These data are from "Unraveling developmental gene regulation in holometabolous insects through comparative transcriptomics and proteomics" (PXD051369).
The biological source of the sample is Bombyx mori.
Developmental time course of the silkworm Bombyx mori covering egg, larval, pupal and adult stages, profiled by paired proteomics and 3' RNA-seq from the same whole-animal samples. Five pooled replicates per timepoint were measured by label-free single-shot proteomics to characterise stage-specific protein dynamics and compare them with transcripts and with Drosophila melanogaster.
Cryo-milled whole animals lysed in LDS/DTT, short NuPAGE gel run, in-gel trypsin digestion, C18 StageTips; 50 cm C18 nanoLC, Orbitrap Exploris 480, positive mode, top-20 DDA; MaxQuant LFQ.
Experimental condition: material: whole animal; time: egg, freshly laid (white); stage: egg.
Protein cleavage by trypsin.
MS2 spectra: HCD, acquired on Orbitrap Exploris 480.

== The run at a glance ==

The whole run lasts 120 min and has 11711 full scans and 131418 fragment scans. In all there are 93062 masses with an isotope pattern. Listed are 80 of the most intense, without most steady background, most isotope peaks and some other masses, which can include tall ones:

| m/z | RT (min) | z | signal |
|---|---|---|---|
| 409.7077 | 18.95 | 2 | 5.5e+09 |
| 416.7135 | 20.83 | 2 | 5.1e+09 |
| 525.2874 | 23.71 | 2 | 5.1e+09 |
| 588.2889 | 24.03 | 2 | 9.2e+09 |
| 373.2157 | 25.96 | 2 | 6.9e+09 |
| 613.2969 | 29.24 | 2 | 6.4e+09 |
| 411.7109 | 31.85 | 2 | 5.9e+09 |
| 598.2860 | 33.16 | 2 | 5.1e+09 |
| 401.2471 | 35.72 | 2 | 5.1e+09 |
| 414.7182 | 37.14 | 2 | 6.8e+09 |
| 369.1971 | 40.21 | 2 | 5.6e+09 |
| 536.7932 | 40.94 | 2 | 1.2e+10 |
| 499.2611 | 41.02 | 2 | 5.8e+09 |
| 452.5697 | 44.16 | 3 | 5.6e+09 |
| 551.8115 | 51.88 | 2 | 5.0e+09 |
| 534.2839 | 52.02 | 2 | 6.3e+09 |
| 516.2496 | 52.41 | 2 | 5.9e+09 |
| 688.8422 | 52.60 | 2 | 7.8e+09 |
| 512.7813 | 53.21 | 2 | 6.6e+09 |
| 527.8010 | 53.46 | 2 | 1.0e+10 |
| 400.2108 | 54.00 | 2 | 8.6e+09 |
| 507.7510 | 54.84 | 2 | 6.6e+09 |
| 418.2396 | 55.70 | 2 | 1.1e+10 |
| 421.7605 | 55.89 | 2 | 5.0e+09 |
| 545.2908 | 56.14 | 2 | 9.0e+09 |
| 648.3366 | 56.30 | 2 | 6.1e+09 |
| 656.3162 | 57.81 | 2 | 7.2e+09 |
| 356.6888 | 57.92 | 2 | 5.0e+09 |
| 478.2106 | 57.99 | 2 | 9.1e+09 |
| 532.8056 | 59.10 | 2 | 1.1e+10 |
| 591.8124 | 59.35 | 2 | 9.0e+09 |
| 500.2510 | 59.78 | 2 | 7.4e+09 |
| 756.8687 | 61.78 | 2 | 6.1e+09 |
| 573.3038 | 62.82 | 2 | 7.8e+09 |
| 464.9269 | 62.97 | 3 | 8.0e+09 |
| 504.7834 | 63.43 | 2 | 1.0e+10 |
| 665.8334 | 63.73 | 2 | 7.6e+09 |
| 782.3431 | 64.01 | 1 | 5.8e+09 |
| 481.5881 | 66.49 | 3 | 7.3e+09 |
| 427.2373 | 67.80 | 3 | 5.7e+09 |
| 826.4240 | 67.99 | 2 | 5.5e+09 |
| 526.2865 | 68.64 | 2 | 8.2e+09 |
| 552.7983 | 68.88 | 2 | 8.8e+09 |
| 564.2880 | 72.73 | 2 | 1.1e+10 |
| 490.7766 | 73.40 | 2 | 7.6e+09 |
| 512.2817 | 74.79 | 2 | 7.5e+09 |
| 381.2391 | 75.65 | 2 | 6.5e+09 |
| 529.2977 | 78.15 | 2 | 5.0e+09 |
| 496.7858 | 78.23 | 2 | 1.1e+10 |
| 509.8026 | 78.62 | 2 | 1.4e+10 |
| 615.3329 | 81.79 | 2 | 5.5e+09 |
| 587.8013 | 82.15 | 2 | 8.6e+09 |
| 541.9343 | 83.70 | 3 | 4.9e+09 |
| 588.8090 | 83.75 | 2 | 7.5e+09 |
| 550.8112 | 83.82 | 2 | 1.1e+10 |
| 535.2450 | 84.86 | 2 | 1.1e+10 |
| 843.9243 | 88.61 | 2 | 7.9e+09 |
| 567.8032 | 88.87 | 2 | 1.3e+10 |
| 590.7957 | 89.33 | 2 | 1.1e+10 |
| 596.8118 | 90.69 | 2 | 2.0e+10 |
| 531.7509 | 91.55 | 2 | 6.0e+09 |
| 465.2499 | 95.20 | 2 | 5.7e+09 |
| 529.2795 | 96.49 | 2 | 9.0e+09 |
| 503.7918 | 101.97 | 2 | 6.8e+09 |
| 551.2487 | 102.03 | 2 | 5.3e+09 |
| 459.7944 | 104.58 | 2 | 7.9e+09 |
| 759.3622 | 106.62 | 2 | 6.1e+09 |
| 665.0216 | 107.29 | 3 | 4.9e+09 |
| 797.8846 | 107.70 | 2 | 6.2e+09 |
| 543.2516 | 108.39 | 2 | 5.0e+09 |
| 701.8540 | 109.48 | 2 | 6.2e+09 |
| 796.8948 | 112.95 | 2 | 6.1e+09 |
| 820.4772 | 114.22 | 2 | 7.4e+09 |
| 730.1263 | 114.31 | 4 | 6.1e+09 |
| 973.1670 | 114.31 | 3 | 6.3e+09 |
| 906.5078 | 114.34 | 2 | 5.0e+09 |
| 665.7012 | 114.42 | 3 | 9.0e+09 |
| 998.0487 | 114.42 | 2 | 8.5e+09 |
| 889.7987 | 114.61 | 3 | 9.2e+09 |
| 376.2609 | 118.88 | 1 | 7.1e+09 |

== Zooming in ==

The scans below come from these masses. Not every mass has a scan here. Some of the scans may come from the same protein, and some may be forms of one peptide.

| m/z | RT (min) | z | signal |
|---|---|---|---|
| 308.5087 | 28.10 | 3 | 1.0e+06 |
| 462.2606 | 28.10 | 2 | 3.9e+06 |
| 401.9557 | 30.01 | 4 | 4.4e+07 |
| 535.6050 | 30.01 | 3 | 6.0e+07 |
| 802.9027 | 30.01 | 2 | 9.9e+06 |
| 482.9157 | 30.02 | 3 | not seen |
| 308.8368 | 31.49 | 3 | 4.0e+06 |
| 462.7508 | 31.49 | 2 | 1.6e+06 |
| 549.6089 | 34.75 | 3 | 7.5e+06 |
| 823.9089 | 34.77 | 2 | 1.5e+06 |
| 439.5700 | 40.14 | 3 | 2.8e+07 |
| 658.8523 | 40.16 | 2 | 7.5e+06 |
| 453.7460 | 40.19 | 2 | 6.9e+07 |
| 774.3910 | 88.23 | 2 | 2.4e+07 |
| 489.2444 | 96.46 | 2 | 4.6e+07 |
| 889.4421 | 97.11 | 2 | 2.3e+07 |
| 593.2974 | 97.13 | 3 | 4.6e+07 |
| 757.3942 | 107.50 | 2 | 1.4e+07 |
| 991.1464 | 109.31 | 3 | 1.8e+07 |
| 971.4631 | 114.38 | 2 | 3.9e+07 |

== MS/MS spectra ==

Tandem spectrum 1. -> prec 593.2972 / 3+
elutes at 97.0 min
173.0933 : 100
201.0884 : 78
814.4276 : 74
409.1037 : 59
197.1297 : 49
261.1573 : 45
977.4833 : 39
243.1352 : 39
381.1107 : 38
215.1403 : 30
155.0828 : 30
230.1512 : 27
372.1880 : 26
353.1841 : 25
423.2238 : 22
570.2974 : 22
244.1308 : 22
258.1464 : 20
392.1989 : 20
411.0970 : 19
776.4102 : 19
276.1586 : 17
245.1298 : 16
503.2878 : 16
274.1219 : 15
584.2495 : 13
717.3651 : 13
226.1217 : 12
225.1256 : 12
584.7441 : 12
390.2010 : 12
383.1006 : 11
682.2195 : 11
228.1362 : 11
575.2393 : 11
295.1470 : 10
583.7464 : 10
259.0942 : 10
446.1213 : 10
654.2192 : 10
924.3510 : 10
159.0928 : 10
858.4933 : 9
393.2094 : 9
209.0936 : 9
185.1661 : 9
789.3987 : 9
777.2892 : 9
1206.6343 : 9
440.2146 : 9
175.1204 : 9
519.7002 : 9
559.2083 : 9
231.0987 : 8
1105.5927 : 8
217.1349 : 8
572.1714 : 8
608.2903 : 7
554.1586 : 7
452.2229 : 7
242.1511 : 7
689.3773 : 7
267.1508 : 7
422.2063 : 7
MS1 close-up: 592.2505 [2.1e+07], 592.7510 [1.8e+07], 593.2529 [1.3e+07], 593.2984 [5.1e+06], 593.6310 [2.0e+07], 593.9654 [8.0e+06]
Ion assignments:
mz,ion
276.1586,y(2)
423.2238,y(3)
570.2974,y(4)
717.3651,y(5)
814.4276,y(6)
977.4833,y(7)
1105.5927,y(8)
1206.6343,y(9)
789.3987,y(12)^2
201.0884,b(2)
258.1464,y(2)-H2O
392.1989,b(7)-H2O^2
173.0933,a(2)
Likeliest peptide: AELEETKYPFFFEK
Confidence: 0.99
Next best: nothing close
Source protein: glutathione transferase (GST sigma, Q5CCJ4)

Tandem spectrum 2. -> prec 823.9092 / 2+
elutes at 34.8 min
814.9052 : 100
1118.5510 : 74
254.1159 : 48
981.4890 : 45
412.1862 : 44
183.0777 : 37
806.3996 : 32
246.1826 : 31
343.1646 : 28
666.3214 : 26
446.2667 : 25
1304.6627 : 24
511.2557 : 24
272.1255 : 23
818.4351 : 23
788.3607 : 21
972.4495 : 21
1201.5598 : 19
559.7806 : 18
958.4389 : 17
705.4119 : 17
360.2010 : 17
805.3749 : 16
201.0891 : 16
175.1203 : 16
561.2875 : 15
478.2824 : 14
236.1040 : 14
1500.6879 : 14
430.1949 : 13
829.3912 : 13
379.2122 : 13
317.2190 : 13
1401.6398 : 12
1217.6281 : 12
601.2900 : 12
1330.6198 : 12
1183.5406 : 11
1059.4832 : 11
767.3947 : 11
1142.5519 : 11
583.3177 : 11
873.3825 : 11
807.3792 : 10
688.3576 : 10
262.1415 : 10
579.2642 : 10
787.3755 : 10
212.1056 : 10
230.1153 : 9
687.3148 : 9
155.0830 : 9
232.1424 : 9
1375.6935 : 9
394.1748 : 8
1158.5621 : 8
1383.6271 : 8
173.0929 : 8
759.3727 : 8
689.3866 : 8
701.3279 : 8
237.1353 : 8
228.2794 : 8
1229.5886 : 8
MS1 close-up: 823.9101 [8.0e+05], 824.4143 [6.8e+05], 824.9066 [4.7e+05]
Ion assignments:
mz,ion
246.1826,y(2)
317.2190,y(3)
446.2667,y(4)
561.2875,y(5)
689.3866,y(6)
818.4351,y(7)
981.4890,y(8)
1118.5510,y(9)
559.7806,y(9)^2
1217.6281,y(10)
1304.6627,y(11)
1375.6935,y(12)
688.3576,y(12)^2
767.3947,y(14)^2
201.0891,b(2)
272.1255,b(3)
343.1646,b(4)
430.1949,b(5)
666.3214,b(7)
829.3912,b(8)
958.4389,b(9)
1201.5598,b(11)
601.2900,b(11)^2
1330.6198,b(12)
1401.6398,b(13)
701.3279,b(13)^2
1500.6879,b(14)
183.0777,b(2)-H2O
254.1159,b(3)-H2O
412.1862,b(5)-H2O
511.2557,b(6)-H2O
1183.5406,b(11)-H2O
1383.6271,b(13)-H2O
173.0929,a(2)
814.9052,p-H2O^2
212.1056,int. SAA-H2O
230.1153,int. SAA
237.1353,int. VH
Likeliest peptide: [Acetyl]-ASAASVHYEKDEAVK
Confidence: 0.90
Next best: nothing close
Source protein: glutathione transferase (GST sigma, Q5CCJ4)

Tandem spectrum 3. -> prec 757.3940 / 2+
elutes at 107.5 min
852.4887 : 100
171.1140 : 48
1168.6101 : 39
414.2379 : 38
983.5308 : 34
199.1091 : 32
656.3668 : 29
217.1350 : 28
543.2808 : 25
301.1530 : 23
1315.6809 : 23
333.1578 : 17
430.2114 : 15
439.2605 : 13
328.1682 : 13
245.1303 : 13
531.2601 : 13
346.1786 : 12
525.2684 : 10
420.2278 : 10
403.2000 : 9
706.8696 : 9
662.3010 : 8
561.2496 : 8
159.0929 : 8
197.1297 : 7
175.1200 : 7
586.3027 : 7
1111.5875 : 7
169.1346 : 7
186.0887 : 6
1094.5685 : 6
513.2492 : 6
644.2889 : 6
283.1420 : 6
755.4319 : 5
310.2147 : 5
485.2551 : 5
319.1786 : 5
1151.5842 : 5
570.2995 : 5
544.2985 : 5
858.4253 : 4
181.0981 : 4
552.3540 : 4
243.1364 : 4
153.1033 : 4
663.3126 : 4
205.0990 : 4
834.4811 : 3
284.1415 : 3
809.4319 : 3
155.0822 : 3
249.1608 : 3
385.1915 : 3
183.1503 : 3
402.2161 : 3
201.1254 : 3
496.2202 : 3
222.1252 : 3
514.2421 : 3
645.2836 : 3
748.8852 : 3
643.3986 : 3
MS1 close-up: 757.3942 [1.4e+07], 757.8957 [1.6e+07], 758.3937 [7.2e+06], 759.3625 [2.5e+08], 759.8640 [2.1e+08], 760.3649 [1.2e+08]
Ion assignments:
mz,ion
301.1530,y(3)
414.2379,y(4)
543.2808,y(5)
656.3668,y(6)
755.4319,y(7)
852.4887,y(8)
983.5308,y(9)
1111.5875,y(10)
1168.6101,y(11)
1315.6809,y(12)
706.8696,y(13)^2
199.1091,b(2)
346.1786,b(3)
403.2000,b(4)
531.2601,b(5)
662.3010,b(6)
858.4253,b(8)
283.1420,y(3)-H2O
525.2684,y(5)-H2O
834.4811,y(8)-H2O
1094.5685,y(10)-NH3
1151.5842,y(11)-NH3
181.0981,b(2)-H2O
328.1682,b(3)-H2O
385.1915,b(4)-H2O
513.2492,b(5)-H2O
644.2889,b(6)-H2O
171.1140,a(2)
748.8852,p-NH3^2
169.1346,int. PV-CO
186.0887,int. GQ
197.1297,int. PV
205.0990,int. FG
217.1350,int. PF-CO
243.1364,int. LE
245.1303,int. PF
310.2147,int. PVL
333.1578,int. FGQ
430.2114,int. PFGQ
439.2605,int. PVLE
561.2496,int. PFGQM
Likeliest peptide: TPFGQMPVLEID[Dehydrated]GK
Confidence: 0.90
Next best: nothing close
Source protein: glutathione transferase (GST sigma, Q5CCJ4)

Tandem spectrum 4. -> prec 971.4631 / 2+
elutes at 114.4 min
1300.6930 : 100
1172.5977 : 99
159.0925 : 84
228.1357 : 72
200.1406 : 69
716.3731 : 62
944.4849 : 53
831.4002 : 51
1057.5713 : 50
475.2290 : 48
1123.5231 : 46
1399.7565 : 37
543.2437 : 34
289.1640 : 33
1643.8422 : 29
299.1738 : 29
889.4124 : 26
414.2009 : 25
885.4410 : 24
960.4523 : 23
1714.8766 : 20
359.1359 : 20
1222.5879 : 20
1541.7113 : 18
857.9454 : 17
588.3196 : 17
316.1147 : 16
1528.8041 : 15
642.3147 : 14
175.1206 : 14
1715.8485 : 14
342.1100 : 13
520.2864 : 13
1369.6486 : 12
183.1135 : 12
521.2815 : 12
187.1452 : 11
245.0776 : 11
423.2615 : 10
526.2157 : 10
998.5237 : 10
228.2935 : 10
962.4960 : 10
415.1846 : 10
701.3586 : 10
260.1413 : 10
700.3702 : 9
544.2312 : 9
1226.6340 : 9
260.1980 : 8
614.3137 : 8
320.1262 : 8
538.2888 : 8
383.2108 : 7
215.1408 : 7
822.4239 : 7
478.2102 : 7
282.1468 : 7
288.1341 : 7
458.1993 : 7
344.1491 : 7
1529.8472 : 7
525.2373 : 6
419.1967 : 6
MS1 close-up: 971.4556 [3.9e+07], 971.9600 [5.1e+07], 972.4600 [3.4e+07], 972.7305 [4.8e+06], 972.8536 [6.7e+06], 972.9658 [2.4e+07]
Ion assignments:
mz,ion
260.1980,y(2)
423.2615,y(3)
538.2888,y(4)
701.3586,y(5)
889.4124,y(7)
960.4523,y(8)
1123.5231,y(9)
1222.5879,y(10)
1369.6486,y(11)
1541.7113,y(13)
215.1408,b(2)
520.2864,y(4)-H2O
383.2108,b(3)-H2O
187.1452,a(2)
320.1262,int. GDF
359.1359,int. WGD
419.1967,int. GDFV
525.2373,int. DFVY
159.0925,immonium W
Likeliest peptide: LTWGDFVYAGMYDYLK
Confidence: 0.99
Next best: nothing close
Source protein: glutathione transferase (GST sigma, Q5CCJ4)

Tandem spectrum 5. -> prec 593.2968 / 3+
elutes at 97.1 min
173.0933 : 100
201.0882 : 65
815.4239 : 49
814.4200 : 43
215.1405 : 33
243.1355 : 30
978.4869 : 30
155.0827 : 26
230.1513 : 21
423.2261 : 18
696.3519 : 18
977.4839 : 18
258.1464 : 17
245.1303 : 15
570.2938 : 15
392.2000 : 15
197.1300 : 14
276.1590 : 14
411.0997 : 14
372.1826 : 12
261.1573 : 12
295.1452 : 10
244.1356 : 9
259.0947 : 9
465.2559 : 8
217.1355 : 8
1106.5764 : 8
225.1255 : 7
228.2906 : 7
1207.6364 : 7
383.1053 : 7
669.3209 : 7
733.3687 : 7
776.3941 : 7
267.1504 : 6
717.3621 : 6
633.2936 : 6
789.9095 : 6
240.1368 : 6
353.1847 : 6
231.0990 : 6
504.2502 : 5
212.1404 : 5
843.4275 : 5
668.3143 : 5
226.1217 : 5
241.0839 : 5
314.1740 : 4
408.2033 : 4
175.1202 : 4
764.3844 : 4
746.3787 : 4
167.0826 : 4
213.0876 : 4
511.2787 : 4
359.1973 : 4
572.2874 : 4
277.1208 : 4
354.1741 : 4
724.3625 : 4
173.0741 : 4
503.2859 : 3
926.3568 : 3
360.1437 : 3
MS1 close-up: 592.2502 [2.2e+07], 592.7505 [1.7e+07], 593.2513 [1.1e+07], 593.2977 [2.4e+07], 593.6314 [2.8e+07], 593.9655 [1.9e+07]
The same precursor as scan 1 and at about the same time. Shared peaks include scan 1's b(2), y(2), y(3), y(4), y(5), y(6) and y(7).
Ion assignments:
mz,ion
276.1590,y(2)
423.2261,y(3)
570.2938,y(4)
717.3621,y(5)
814.4200,y(6)
977.4839,y(7)
201.0882,b(2)
314.1740,b(3)
258.1464,y(2)-H2O
392.2000,b(7)-H2O^2
669.3209,b(11)-H2O^2
173.0933,a(2)
359.1973,int. ETK
360.1437,int. EET
668.3143,int. PFFFE
Likeliest peptide: AELEETKYPFFFEK
Confidence: 0.99
Next best: nothing close
Source protein: glutathione transferase (GST sigma, Q5CCJ4)

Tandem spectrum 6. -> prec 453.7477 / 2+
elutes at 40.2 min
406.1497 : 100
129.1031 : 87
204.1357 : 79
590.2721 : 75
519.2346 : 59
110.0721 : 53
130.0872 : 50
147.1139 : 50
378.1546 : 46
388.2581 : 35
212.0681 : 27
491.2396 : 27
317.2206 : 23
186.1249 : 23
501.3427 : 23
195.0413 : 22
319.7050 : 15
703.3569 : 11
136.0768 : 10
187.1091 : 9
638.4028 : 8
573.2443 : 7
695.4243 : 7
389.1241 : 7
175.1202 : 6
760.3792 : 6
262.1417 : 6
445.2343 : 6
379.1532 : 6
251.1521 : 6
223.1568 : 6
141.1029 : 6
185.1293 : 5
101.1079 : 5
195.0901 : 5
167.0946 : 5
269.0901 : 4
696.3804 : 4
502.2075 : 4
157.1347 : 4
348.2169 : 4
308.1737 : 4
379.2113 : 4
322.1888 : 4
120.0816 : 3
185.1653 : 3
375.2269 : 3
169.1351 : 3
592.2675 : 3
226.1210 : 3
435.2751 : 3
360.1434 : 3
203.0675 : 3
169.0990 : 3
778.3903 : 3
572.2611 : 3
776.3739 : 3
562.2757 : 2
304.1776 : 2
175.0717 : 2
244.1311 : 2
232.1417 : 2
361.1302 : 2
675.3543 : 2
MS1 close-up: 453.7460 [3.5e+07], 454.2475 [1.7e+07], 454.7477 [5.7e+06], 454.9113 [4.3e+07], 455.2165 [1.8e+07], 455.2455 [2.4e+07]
Ion assignments:
mz,ion
147.1139,y(1)
204.1357,y(2)
317.2206,y(3)
388.2581,y(4)
501.3427,y(5)
638.4028,y(6)
319.7050,y(6)^2
695.4243,y(7)
348.2169,y(7)^2
212.0681,b(2)
269.0901,b(3)
406.1497,b(4)
519.2346,b(5)
590.2721,b(6)
703.3569,b(7)
760.3792,b(8)
129.1031,y(1)-H2O
130.0872,y(1)-NH3
186.1249,y(2)-H2O
187.1091,y(2)-NH3
195.0413,b(2)-NH3
389.1241,b(4)-NH3
502.2075,b(5)-NH3
572.2611,b(6)-H2O
573.2443,b(6)-NH3
378.1546,a(4)
491.2396,a(5)
562.2757,a(6)
445.2343,p-NH3^2
157.1347,int. IA-CO
167.0946,int. GH-CO
185.1293,int. IA
195.0901,int. GH
223.1568,int. HI-CO
251.1521,int. HI
308.1737,int. GHI
322.1888,int. HIA
379.2113,int. GHIA
435.2751,int. HIAL
101.1079,immonium K
110.0721,immonium H
Likeliest peptide: NN[Ammonia-loss]GHIALGK
Confidence: 0.35
Next best: N[Ammonia-loss]NGHIALGK (confidence 0.35)
Source protein: glutathione transferase (GST sigma, Q5CCJ4), if the peptide is right

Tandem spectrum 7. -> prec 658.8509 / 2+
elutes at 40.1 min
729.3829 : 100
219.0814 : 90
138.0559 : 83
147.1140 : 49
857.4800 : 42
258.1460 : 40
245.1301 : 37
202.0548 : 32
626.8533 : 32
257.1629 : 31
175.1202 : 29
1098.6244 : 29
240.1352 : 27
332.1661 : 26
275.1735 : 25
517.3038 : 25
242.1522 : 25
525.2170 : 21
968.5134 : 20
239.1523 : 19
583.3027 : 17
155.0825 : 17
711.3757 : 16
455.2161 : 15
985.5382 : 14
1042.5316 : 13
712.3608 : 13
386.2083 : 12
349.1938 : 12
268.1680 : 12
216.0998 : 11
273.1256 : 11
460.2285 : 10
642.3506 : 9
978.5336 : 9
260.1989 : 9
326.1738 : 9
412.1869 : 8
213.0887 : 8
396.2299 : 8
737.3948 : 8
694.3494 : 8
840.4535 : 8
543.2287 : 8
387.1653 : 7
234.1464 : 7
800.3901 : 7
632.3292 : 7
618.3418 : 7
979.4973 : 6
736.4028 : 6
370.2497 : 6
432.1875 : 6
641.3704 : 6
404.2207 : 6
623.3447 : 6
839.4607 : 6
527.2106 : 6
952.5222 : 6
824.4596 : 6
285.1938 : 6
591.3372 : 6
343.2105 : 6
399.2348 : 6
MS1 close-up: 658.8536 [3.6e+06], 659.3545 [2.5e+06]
Ion assignments:
mz,ion
147.1140,y(1)
275.1735,y(2)
404.2207,y(3)
517.3038,y(4)
632.3292,y(5)
729.3829,y(6)
857.4800,y(7)
985.5382,y(8)
1098.6244,y(9)
219.0814,b(2)
332.1661,b(3)
460.2285,b(4)
1042.5316,b(9)
257.1629,y(2)-H2O
258.1460,y(2)-NH3
386.2083,y(3)-H2O
711.3757,y(6)-H2O
712.3608,y(6)-NH3
839.4607,y(7)-H2O
840.4535,y(7)-NH3
968.5134,y(8)-NH3
155.0825,b(2)-CH4SO
268.1680,b(3)-CH4SO
396.2299,b(4)-CH4SO
736.4028,b(7)-CH4SO
978.5336,b(9)-CH4SO
626.8533,p-CH4SO^2
213.0887,int. PD
242.1522,int. LQ
326.1738,int. PDL
370.2497,int. LQK
455.2161,int. PDLE
Likeliest peptide: AM[Oxidation]LQKPDLEQK
Confidence: 0.99
Next best: nothing close
Source protein: glutathione transferase (GST sigma, Q5CCJ4)

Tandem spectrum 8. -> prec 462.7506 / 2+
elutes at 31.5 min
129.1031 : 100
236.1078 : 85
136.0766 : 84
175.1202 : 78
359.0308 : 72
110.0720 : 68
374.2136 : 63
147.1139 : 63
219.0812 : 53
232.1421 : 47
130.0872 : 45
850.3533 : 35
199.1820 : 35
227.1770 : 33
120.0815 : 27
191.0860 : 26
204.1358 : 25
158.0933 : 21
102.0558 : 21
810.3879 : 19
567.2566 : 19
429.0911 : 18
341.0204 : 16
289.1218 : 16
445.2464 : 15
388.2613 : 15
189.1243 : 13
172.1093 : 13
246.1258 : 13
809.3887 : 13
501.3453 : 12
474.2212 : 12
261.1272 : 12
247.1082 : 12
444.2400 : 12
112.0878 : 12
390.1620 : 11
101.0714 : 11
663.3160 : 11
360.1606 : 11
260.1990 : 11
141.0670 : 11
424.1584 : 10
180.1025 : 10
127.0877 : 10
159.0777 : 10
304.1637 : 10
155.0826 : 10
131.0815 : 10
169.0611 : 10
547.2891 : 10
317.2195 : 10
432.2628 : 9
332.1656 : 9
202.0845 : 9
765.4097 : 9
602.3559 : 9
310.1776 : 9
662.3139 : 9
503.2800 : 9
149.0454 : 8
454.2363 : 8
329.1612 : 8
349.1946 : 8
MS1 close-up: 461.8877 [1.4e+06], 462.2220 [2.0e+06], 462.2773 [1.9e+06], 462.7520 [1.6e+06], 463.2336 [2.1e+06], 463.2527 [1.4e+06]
Ion assignments:
mz,ion
147.1139,y(1)
204.1358,y(2)
317.2195,y(3)
388.2613,y(4)
501.3453,y(5)
424.1584,b(4)
129.1031,y(1)-H2O
130.0872,y(1)-NH3
202.0845,a(2)
454.2363,p-NH3^2
110.0720,immonium H
Likeliest peptide: NN[Deamidated]GHIALGK
Confidence: 0.90
Next best: N[Deamidated]NGHIALGK (confidence 0.10)
Source protein: glutathione transferase (GST sigma, Q5CCJ4)

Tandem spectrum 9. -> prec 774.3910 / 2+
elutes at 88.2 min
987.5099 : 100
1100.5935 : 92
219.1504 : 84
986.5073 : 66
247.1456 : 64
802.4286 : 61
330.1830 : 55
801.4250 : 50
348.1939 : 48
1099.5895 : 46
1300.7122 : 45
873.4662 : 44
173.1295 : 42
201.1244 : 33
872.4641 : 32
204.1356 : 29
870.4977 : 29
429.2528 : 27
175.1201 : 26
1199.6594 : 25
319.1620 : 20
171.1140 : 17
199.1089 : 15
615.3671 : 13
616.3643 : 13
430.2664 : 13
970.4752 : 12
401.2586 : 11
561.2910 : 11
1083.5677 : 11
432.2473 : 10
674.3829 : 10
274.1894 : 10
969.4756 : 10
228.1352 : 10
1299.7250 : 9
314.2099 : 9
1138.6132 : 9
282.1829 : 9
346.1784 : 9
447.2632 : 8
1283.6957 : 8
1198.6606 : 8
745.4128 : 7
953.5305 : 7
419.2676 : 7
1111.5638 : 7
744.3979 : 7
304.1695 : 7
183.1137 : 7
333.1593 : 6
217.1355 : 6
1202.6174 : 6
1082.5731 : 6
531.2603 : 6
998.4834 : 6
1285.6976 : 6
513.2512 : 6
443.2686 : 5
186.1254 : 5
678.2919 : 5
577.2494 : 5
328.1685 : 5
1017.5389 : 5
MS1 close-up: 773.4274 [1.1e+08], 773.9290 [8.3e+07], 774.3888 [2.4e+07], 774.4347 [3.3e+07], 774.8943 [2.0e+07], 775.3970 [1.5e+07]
Relative to scan 3, the neutral mass is about 33.99 Da heavier. The peaks in common include that scan's b(2), b(3) and b(5). Shifted by that mass: scan 3's y(9) to 1017.5389, y(11) to 1202.6174.
Ion assignments:
mz,ion
204.1356,y(2)
319.1620,y(3)
432.2473,y(4)
561.2910,y(5)
674.3829,y(6)
870.4977,y(8)
1017.5389,y(9)
1202.6174,y(11)
199.1089,b(2)
346.1784,b(3)
531.2603,b(5)
678.2919,b(6)
987.5099,b(9)
186.1254,y(2)-H2O
953.5305,y(9)-CH4SO
1138.6132,y(11)-CH4SO
328.1685,b(3)-H2O
513.2512,b(5)-H2O
970.4752,b(9)-NH3
171.1140,a(2)
333.1593,int. FGQ
577.2494,int. PFGQM[Oxidation]
Likeliest peptide: TPFGQM[Oxidation]PVLEIDGK
Confidence: 0.90
Next best: nothing close
Source protein: glutathione transferase (GST sigma, Q5CCJ4)
Another precursor seems to contribute: FVTVLNAGENNIVR [z=2] - y(1) 175.1201, b(2) 247.1456, y(2) 274.1894, b(3) 348.1939, b(4) 447.2632, y(7) 801.4250, y(8) 872.4641, y(9) 986.5073, y(10) 1099.5895, y(11) 1198.6606

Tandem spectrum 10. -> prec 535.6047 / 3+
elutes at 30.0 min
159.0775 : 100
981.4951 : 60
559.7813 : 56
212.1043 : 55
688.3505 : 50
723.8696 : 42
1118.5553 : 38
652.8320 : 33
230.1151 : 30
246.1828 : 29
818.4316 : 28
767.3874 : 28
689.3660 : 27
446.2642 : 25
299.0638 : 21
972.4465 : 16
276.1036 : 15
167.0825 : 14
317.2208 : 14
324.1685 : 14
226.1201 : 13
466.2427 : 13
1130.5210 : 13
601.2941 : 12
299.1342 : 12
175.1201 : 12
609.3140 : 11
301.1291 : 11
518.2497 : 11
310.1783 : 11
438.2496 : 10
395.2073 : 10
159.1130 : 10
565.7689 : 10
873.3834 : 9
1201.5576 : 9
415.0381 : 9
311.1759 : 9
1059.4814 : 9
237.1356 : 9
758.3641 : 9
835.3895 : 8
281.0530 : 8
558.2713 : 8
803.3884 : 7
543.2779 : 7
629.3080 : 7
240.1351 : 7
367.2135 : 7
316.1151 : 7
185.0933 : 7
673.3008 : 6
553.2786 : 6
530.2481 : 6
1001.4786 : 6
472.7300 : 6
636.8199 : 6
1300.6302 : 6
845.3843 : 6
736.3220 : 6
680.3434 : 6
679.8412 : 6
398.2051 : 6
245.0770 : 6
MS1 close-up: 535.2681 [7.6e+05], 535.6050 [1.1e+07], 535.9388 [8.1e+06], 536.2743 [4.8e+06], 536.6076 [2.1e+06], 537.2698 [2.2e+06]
Relative to scan 2, this peptide measures about 42.01 Da lighter. Recurring here: that scan's y(3), y(4), y(7), y(8), y(9), y(9)^2, y(12)^2 and y(14)^2. Moved by the same mass: that scan's b(2) to 159.0775, b(3) to 230.1151.
Ion assignments:
mz,ion
246.1828,y(2)
317.2208,y(3)
159.1130,y(3)^2
446.2642,y(4)
818.4316,y(7)
981.4951,y(8)
1118.5553,y(9)
559.7813,y(9)^2
609.3140,y(10)^2
652.8320,y(11)^2
688.3505,y(12)^2
723.8696,y(13)^2
767.3874,y(14)^2
159.0775,b(2)
230.1151,b(3)
543.2779,y(5)-H2O
679.8412,y(12)-NH3^2
212.1043,b(3)-H2O
237.1356,int. VH
245.0770,int. DE
301.1291,int. HY
316.1151,int. DEA
324.1685,int. SVH
395.2073,int. ASVH
558.2713,int. HYEK
680.3434,y(12)-NH3^2 isotope
Likeliest peptide: ASAASVHYEKDEAVK
Confidence: 0.99
Next best: nothing close
Source protein: glutathione transferase (GST sigma, Q5CCJ4)

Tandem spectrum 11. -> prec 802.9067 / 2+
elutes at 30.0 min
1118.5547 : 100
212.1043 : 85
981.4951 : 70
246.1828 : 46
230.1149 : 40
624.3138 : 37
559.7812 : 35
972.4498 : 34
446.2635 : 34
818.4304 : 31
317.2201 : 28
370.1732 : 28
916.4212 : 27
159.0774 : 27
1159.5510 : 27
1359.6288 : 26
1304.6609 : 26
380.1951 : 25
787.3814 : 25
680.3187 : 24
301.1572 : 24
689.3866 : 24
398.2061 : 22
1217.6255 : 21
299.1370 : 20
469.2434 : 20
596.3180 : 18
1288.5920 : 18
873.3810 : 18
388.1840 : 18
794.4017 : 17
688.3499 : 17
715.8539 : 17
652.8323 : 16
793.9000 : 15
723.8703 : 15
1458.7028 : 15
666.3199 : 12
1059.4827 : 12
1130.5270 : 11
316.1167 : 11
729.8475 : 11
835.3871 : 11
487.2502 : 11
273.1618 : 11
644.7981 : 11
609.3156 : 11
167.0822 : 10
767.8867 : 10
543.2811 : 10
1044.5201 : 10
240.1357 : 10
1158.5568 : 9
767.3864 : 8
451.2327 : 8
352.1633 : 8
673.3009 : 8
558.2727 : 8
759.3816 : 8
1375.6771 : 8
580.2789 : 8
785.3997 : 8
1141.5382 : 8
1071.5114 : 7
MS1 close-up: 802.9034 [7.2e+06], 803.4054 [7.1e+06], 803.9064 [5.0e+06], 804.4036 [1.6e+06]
Same neutral mass as scan 10, at another charge and at about the same time. Recurring here: that scan's y(8), y(9), y(9)^2, y(10)^2, y(11)^2, y(12)^2, y(13)^2 and y(14)^2.
Ion assignments:
mz,ion
246.1828,y(2)
317.2201,y(3)
446.2635,y(4)
689.3866,y(6)
818.4304,y(7)
981.4951,y(8)
1118.5547,y(9)
559.7812,y(9)^2
1217.6255,y(10)
609.3156,y(10)^2
1304.6609,y(11)
652.8323,y(11)^2
688.3499,y(12)^2
723.8703,y(13)^2
767.3864,y(14)^2
159.0774,b(2)
230.1149,b(3)
388.1840,b(5)
487.2502,b(6)
624.3138,b(7)
787.3814,b(8)
916.4212,b(9)
1044.5201,b(10)
1159.5510,b(11)
580.2789,b(11)^2
1288.5920,b(12)
644.7981,b(12)^2
1359.6288,b(13)
680.3187,b(13)^2
1458.7028,b(14)
729.8475,b(14)^2
543.2811,y(5)-H2O
212.1043,b(3)-H2O
370.1732,b(5)-H2O
469.2434,b(6)-H2O
1141.5382,b(11)-H2O
596.3180,a(7)
759.3816,a(8)
793.9000,p-H2O^2
316.1167,int. DEA
558.2727,int. HYEK
767.8867,y(14)^2 isotope
794.4017,p-H2O^2 isotope
Likeliest peptide: ASAASVHYEKDEAVK
Confidence: 0.99
Next best: nothing close
Source protein: glutathione transferase (GST sigma, Q5CCJ4)

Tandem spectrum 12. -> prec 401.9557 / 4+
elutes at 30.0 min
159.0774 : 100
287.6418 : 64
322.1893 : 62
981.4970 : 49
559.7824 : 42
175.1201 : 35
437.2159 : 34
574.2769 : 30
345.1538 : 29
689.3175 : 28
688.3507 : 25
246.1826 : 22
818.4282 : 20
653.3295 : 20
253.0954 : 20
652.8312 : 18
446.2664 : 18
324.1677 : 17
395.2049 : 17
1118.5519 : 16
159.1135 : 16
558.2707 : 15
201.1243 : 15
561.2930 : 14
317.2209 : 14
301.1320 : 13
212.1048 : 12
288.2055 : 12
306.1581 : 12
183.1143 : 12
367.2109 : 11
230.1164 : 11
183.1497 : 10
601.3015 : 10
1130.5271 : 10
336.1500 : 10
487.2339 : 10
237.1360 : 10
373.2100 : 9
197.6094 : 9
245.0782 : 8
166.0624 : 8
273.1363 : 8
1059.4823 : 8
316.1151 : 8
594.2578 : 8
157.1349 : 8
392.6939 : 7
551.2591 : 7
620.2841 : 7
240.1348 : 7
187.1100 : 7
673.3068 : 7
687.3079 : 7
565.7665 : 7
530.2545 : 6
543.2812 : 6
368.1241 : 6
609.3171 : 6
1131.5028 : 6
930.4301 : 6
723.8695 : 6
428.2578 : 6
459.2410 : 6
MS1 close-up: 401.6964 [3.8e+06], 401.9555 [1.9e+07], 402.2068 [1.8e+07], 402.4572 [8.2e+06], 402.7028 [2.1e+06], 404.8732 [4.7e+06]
The same neutral mass as scan 10, at another charge and at about the same time. The peaks in common include scan 10's y(7), y(8), y(9), y(9)^2, y(10)^2, y(11)^2, y(12)^2 and y(13)^2.
Ion assignments:
mz,ion
246.1826,y(2)
317.2209,y(3)
159.1135,y(3)^2
446.2664,y(4)
561.2930,y(5)
818.4282,y(7)
981.4970,y(8)
1118.5519,y(9)
559.7824,y(9)^2
609.3171,y(10)^2
652.8312,y(11)^2
688.3507,y(12)^2
459.2410,y(12)^3
723.8695,y(13)^2
159.0774,b(2)
230.1164,b(3)
428.2578,y(4)-H2O
543.2812,y(5)-H2O
212.1048,b(3)-H2O
306.1581,int. SVH-H2O
316.1151,int. DEA
324.1677,int. SVH
395.2049,int. ASVH
487.2339,int. SVHY
558.2707,int. HYEK
653.3295,y(11)^2 isotope
Likeliest peptide: ASAASVHYEKDEAVK
Confidence: 0.99
Next best: nothing close
Source protein: glutathione transferase (GST sigma, Q5CCJ4)

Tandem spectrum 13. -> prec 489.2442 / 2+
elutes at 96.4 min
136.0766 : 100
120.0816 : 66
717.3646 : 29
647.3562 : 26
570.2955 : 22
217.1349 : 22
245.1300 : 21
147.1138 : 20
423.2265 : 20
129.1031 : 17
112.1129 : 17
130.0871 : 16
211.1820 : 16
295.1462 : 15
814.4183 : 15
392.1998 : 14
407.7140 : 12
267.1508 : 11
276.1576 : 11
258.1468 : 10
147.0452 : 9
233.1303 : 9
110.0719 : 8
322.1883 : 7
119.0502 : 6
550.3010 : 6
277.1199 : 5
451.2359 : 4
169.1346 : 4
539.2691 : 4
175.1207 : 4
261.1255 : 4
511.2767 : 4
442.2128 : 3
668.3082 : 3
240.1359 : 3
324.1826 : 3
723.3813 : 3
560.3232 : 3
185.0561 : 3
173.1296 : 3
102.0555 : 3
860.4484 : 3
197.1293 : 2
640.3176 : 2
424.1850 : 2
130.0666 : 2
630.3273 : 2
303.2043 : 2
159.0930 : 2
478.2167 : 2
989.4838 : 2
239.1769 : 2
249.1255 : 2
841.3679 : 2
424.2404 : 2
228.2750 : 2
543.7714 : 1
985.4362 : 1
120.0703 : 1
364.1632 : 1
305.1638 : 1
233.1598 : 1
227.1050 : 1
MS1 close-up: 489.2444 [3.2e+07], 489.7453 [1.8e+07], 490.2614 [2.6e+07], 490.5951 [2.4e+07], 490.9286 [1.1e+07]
Relative to scan 5, this peptide measures about 800.39 Da lighter. Recurring here: that scan's y(2), y(3), y(4), y(5) and y(6).
Ion assignments:
mz,ion
147.1138,y(1)
276.1576,y(2)
423.2265,y(3)
570.2955,y(4)
717.3646,y(5)
814.4183,y(6)
407.7140,y(6)^2
261.1255,b(2)
129.1031,y(1)-H2O
130.0871,y(1)-NH3
258.1468,y(2)-H2O
233.1303,a(2)
217.1349,int. PF-CO
245.1300,int. PF
249.1255,int. FE-CO
267.1508,int. FF-CO
277.1199,int. FE
295.1462,int. FF
392.1998,int. PFF
442.2128,int. FFF
539.2691,int. PFFF
668.3082,int. PFFFE
102.0555,immonium E
120.0816,immonium F
136.0766,immonium Y
Likeliest peptide: YPFFFEK
Confidence: 0.99
Next best: nothing close
Source protein: glutathione transferase (GST sigma, Q5CCJ4)

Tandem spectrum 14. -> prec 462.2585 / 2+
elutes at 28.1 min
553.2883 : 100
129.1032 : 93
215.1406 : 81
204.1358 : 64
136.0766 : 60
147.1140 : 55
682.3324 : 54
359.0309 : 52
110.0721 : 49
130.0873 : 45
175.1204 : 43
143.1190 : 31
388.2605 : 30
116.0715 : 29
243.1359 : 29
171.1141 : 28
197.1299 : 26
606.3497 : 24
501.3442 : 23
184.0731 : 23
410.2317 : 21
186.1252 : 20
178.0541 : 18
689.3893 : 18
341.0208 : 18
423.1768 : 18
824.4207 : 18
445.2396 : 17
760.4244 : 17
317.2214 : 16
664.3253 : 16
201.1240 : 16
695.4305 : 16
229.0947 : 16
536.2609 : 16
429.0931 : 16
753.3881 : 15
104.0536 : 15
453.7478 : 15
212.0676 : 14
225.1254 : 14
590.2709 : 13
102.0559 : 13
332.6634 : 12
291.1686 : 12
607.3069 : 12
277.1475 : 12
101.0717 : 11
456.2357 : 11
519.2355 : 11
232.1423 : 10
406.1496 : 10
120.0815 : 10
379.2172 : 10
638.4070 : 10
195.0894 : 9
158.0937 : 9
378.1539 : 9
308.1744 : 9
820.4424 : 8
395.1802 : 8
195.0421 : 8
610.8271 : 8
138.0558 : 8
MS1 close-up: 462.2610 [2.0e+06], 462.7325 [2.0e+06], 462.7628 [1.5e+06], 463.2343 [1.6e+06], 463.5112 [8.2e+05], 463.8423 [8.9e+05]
Compared with scan 8, the neutral mass is about 0.98 Da lighter. Shared peaks include that scan's y(1), y(2), y(3), y(4) and y(5). Moved by the same mass: that scan's b(4) to 423.1768.
Ion assignments:
mz,ion
147.1140,y(1)
204.1358,y(2)
317.2214,y(3)
388.2605,y(4)
501.3442,y(5)
638.4070,y(6)
695.4305,y(7)
229.0947,b(2)
423.1768,b(4)
536.2609,b(5)
607.3069,b(6)
129.1032,y(1)-H2O
130.0873,y(1)-NH3
186.1252,y(2)-H2O
212.0676,b(2)-NH3
406.1496,b(4)-NH3
519.2355,b(5)-NH3
590.2709,b(6)-NH3
395.1802,a(4)
453.7478,p-NH3^2
308.1744,int. GHI
110.0721,immonium H
Likeliest peptide: NNGHIALGK
Confidence: 0.99
Next best: nothing close
Source protein: glutathione transferase (GST sigma, Q5CCJ4)
Another precursor seems to contribute: VAM[Oxidation]TTLGSK [z=2] - b(2) 171.1141, y(3) 291.1686, y(6) 606.3497, y(7) 753.3881, y(8) 824.4207

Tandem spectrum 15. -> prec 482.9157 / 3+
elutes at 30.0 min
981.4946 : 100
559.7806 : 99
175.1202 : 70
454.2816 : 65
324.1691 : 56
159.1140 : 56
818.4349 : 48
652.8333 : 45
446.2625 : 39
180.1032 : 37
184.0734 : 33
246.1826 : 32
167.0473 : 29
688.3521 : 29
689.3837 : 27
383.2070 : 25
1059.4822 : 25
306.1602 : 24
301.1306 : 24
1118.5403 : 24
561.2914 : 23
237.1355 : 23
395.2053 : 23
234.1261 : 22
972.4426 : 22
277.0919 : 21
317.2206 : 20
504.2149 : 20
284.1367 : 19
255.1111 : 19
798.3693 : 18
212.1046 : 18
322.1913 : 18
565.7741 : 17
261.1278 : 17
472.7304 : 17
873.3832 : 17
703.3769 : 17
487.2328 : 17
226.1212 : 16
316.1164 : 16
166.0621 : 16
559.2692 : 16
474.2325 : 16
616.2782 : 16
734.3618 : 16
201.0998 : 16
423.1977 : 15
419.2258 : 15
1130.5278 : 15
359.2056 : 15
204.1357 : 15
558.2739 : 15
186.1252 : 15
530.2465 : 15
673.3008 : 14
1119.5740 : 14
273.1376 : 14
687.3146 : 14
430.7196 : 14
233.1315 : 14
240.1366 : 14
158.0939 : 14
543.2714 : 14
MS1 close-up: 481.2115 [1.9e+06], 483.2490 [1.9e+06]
Relative to scan 10, this peptide measures about 158.07 Da lighter. Shared peaks include scan 10's y(3)^2, y(4), y(7), y(8), y(9), y(9)^2, y(11)^2 and y(12)^2.
Ion assignments:
mz,ion
246.1826,y(2)
317.2206,y(3)
159.1140,y(3)^2
446.2625,y(4)
561.2914,y(5)
689.3837,y(6)
818.4349,y(7)
981.4946,y(8)
1118.5403,y(9)
559.7806,y(9)^2
652.8333,y(11)^2
688.3521,y(12)^2
1130.5278,b(10)
212.1046,b(3)-H2O
306.1602,int. SVH-H2O
316.1164,int. DEA
324.1691,int. SVH
395.2053,int. ASVH
487.2328,int. SVHY
558.2739,int. HYEK
Likeliest peptide: AASVHYEKDEAVK
Confidence: 0.99
Next best: nothing close
Source protein: glutathione transferase (GST sigma, Q5CCJ4)

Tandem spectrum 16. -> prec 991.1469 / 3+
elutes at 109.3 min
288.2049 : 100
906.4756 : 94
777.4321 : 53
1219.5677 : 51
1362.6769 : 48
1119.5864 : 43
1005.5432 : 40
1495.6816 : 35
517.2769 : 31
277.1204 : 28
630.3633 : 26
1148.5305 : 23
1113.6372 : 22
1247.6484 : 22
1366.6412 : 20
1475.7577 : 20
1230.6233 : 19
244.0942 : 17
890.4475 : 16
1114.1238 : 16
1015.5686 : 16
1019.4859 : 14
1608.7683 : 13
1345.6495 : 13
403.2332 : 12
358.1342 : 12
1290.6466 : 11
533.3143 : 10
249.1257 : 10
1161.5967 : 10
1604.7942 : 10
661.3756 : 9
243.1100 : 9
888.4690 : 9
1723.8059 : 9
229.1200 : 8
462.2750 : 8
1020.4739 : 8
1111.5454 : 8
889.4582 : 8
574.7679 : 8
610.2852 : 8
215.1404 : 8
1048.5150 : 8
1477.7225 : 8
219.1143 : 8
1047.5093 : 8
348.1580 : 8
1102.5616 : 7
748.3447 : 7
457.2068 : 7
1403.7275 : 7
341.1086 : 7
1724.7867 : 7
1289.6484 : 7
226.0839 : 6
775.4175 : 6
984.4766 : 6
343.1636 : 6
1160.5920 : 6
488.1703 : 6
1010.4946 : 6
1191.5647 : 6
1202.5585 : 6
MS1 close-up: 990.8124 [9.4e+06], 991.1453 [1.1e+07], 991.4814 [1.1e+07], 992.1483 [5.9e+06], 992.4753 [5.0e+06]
Ion assignments:
mz,ion
288.2049,y(2)
403.2332,y(3)
517.2769,y(4)
630.3633,y(5)
777.4321,y(6)
906.4756,y(7)
1005.5432,y(8)
1119.5864,y(9)
1247.6484,y(10)
1362.6769,y(11)
1475.7577,y(12)
1604.7942,y(13)
462.2750,b(4)
533.3143,b(5)
661.3756,b(7)
775.4175,b(8)
890.4475,b(9)
1019.4859,b(10)
1148.5305,b(11)
574.7679,b(11)^2
1219.5677,b(12)
610.2852,b(12)^2
1366.6412,b(13)
1495.6816,b(14)
748.3447,b(14)^2
1608.7683,b(15)
1723.8059,b(16)
888.4690,y(7)-H2O
889.4582,y(7)-NH3
1102.5616,y(9)-NH3
1230.6233,y(10)-NH3
1345.6495,y(11)-NH3
219.1143,int. AF
229.1200,int. ID
243.1100,int. QN
244.0942,int. DQ
249.1257,int. FE-CO
277.1204,int. FE
343.1636,int. NVE
348.1580,int. EAF
457.2068,int. DQNV
Likeliest peptide: KYGLAGANDEEAFEIDQNVEFLNDIR picked at isotope +1
Confidence: 0.99
Next best: nothing close
Source protein: glutathione transferase (GST sigma, Q5CCJ4)

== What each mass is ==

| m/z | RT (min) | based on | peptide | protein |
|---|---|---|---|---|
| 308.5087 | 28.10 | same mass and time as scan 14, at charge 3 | NNGHIALGK | GST sigma |
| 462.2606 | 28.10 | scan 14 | NNGHIALGK | GST sigma |
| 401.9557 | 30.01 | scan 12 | ASAASVHYEKDEAVK | GST sigma |
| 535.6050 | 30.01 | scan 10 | ASAASVHYEKDEAVK | GST sigma |
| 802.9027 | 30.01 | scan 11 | ASAASVHYEKDEAVK | GST sigma |
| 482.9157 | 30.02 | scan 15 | AASVHYEKDEAVK | GST sigma |
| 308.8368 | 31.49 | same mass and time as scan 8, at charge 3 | NN[Deamidated]GHIALGK (site uncertain) | GST sigma |
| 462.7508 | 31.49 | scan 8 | NN[Deamidated]GHIALGK (site uncertain) | GST sigma |
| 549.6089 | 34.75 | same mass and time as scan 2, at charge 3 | [Acetyl]-ASAASVHYEKDEAVK | GST sigma |
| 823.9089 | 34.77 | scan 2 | [Acetyl]-ASAASVHYEKDEAVK | GST sigma |
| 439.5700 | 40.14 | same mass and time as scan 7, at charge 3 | AM[Oxidation]LQKPDLEQK | GST sigma |
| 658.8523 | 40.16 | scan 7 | AM[Oxidation]LQKPDLEQK | GST sigma |
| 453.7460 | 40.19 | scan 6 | NN[Ammonia-loss]GHIALGK (only a guess) | GST sigma, if the peptide is right |
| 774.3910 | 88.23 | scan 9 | TPFGQM[Oxidation]PVLEIDGK | GST sigma |
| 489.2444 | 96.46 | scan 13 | YPFFFEK | GST sigma |
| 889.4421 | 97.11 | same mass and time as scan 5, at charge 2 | AELEETKYPFFFEK | GST sigma |
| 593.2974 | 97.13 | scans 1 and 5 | AELEETKYPFFFEK | GST sigma |
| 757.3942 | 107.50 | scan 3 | TPFGQMPVLEID[Dehydrated]GK | GST sigma |
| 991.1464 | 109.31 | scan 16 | KYGLAGANDEEAFEIDQNVEFLNDIR picked at isotope +1 | GST sigma |
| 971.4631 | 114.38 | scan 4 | LTWGDFVYAGMYDYLK | GST sigma |

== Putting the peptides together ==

- Scans 1, 2, 3, 4, 5, 7, 8, 9, 10, 11, 12, 13, 14, 15 and 16: 9 peptides of glutathione transferase (GST sigma, Q5CCJ4). These scans cover residues 46-59, 74-114, 119-132 and 140-175 of its 204 residues. Scan 6 may belong here too.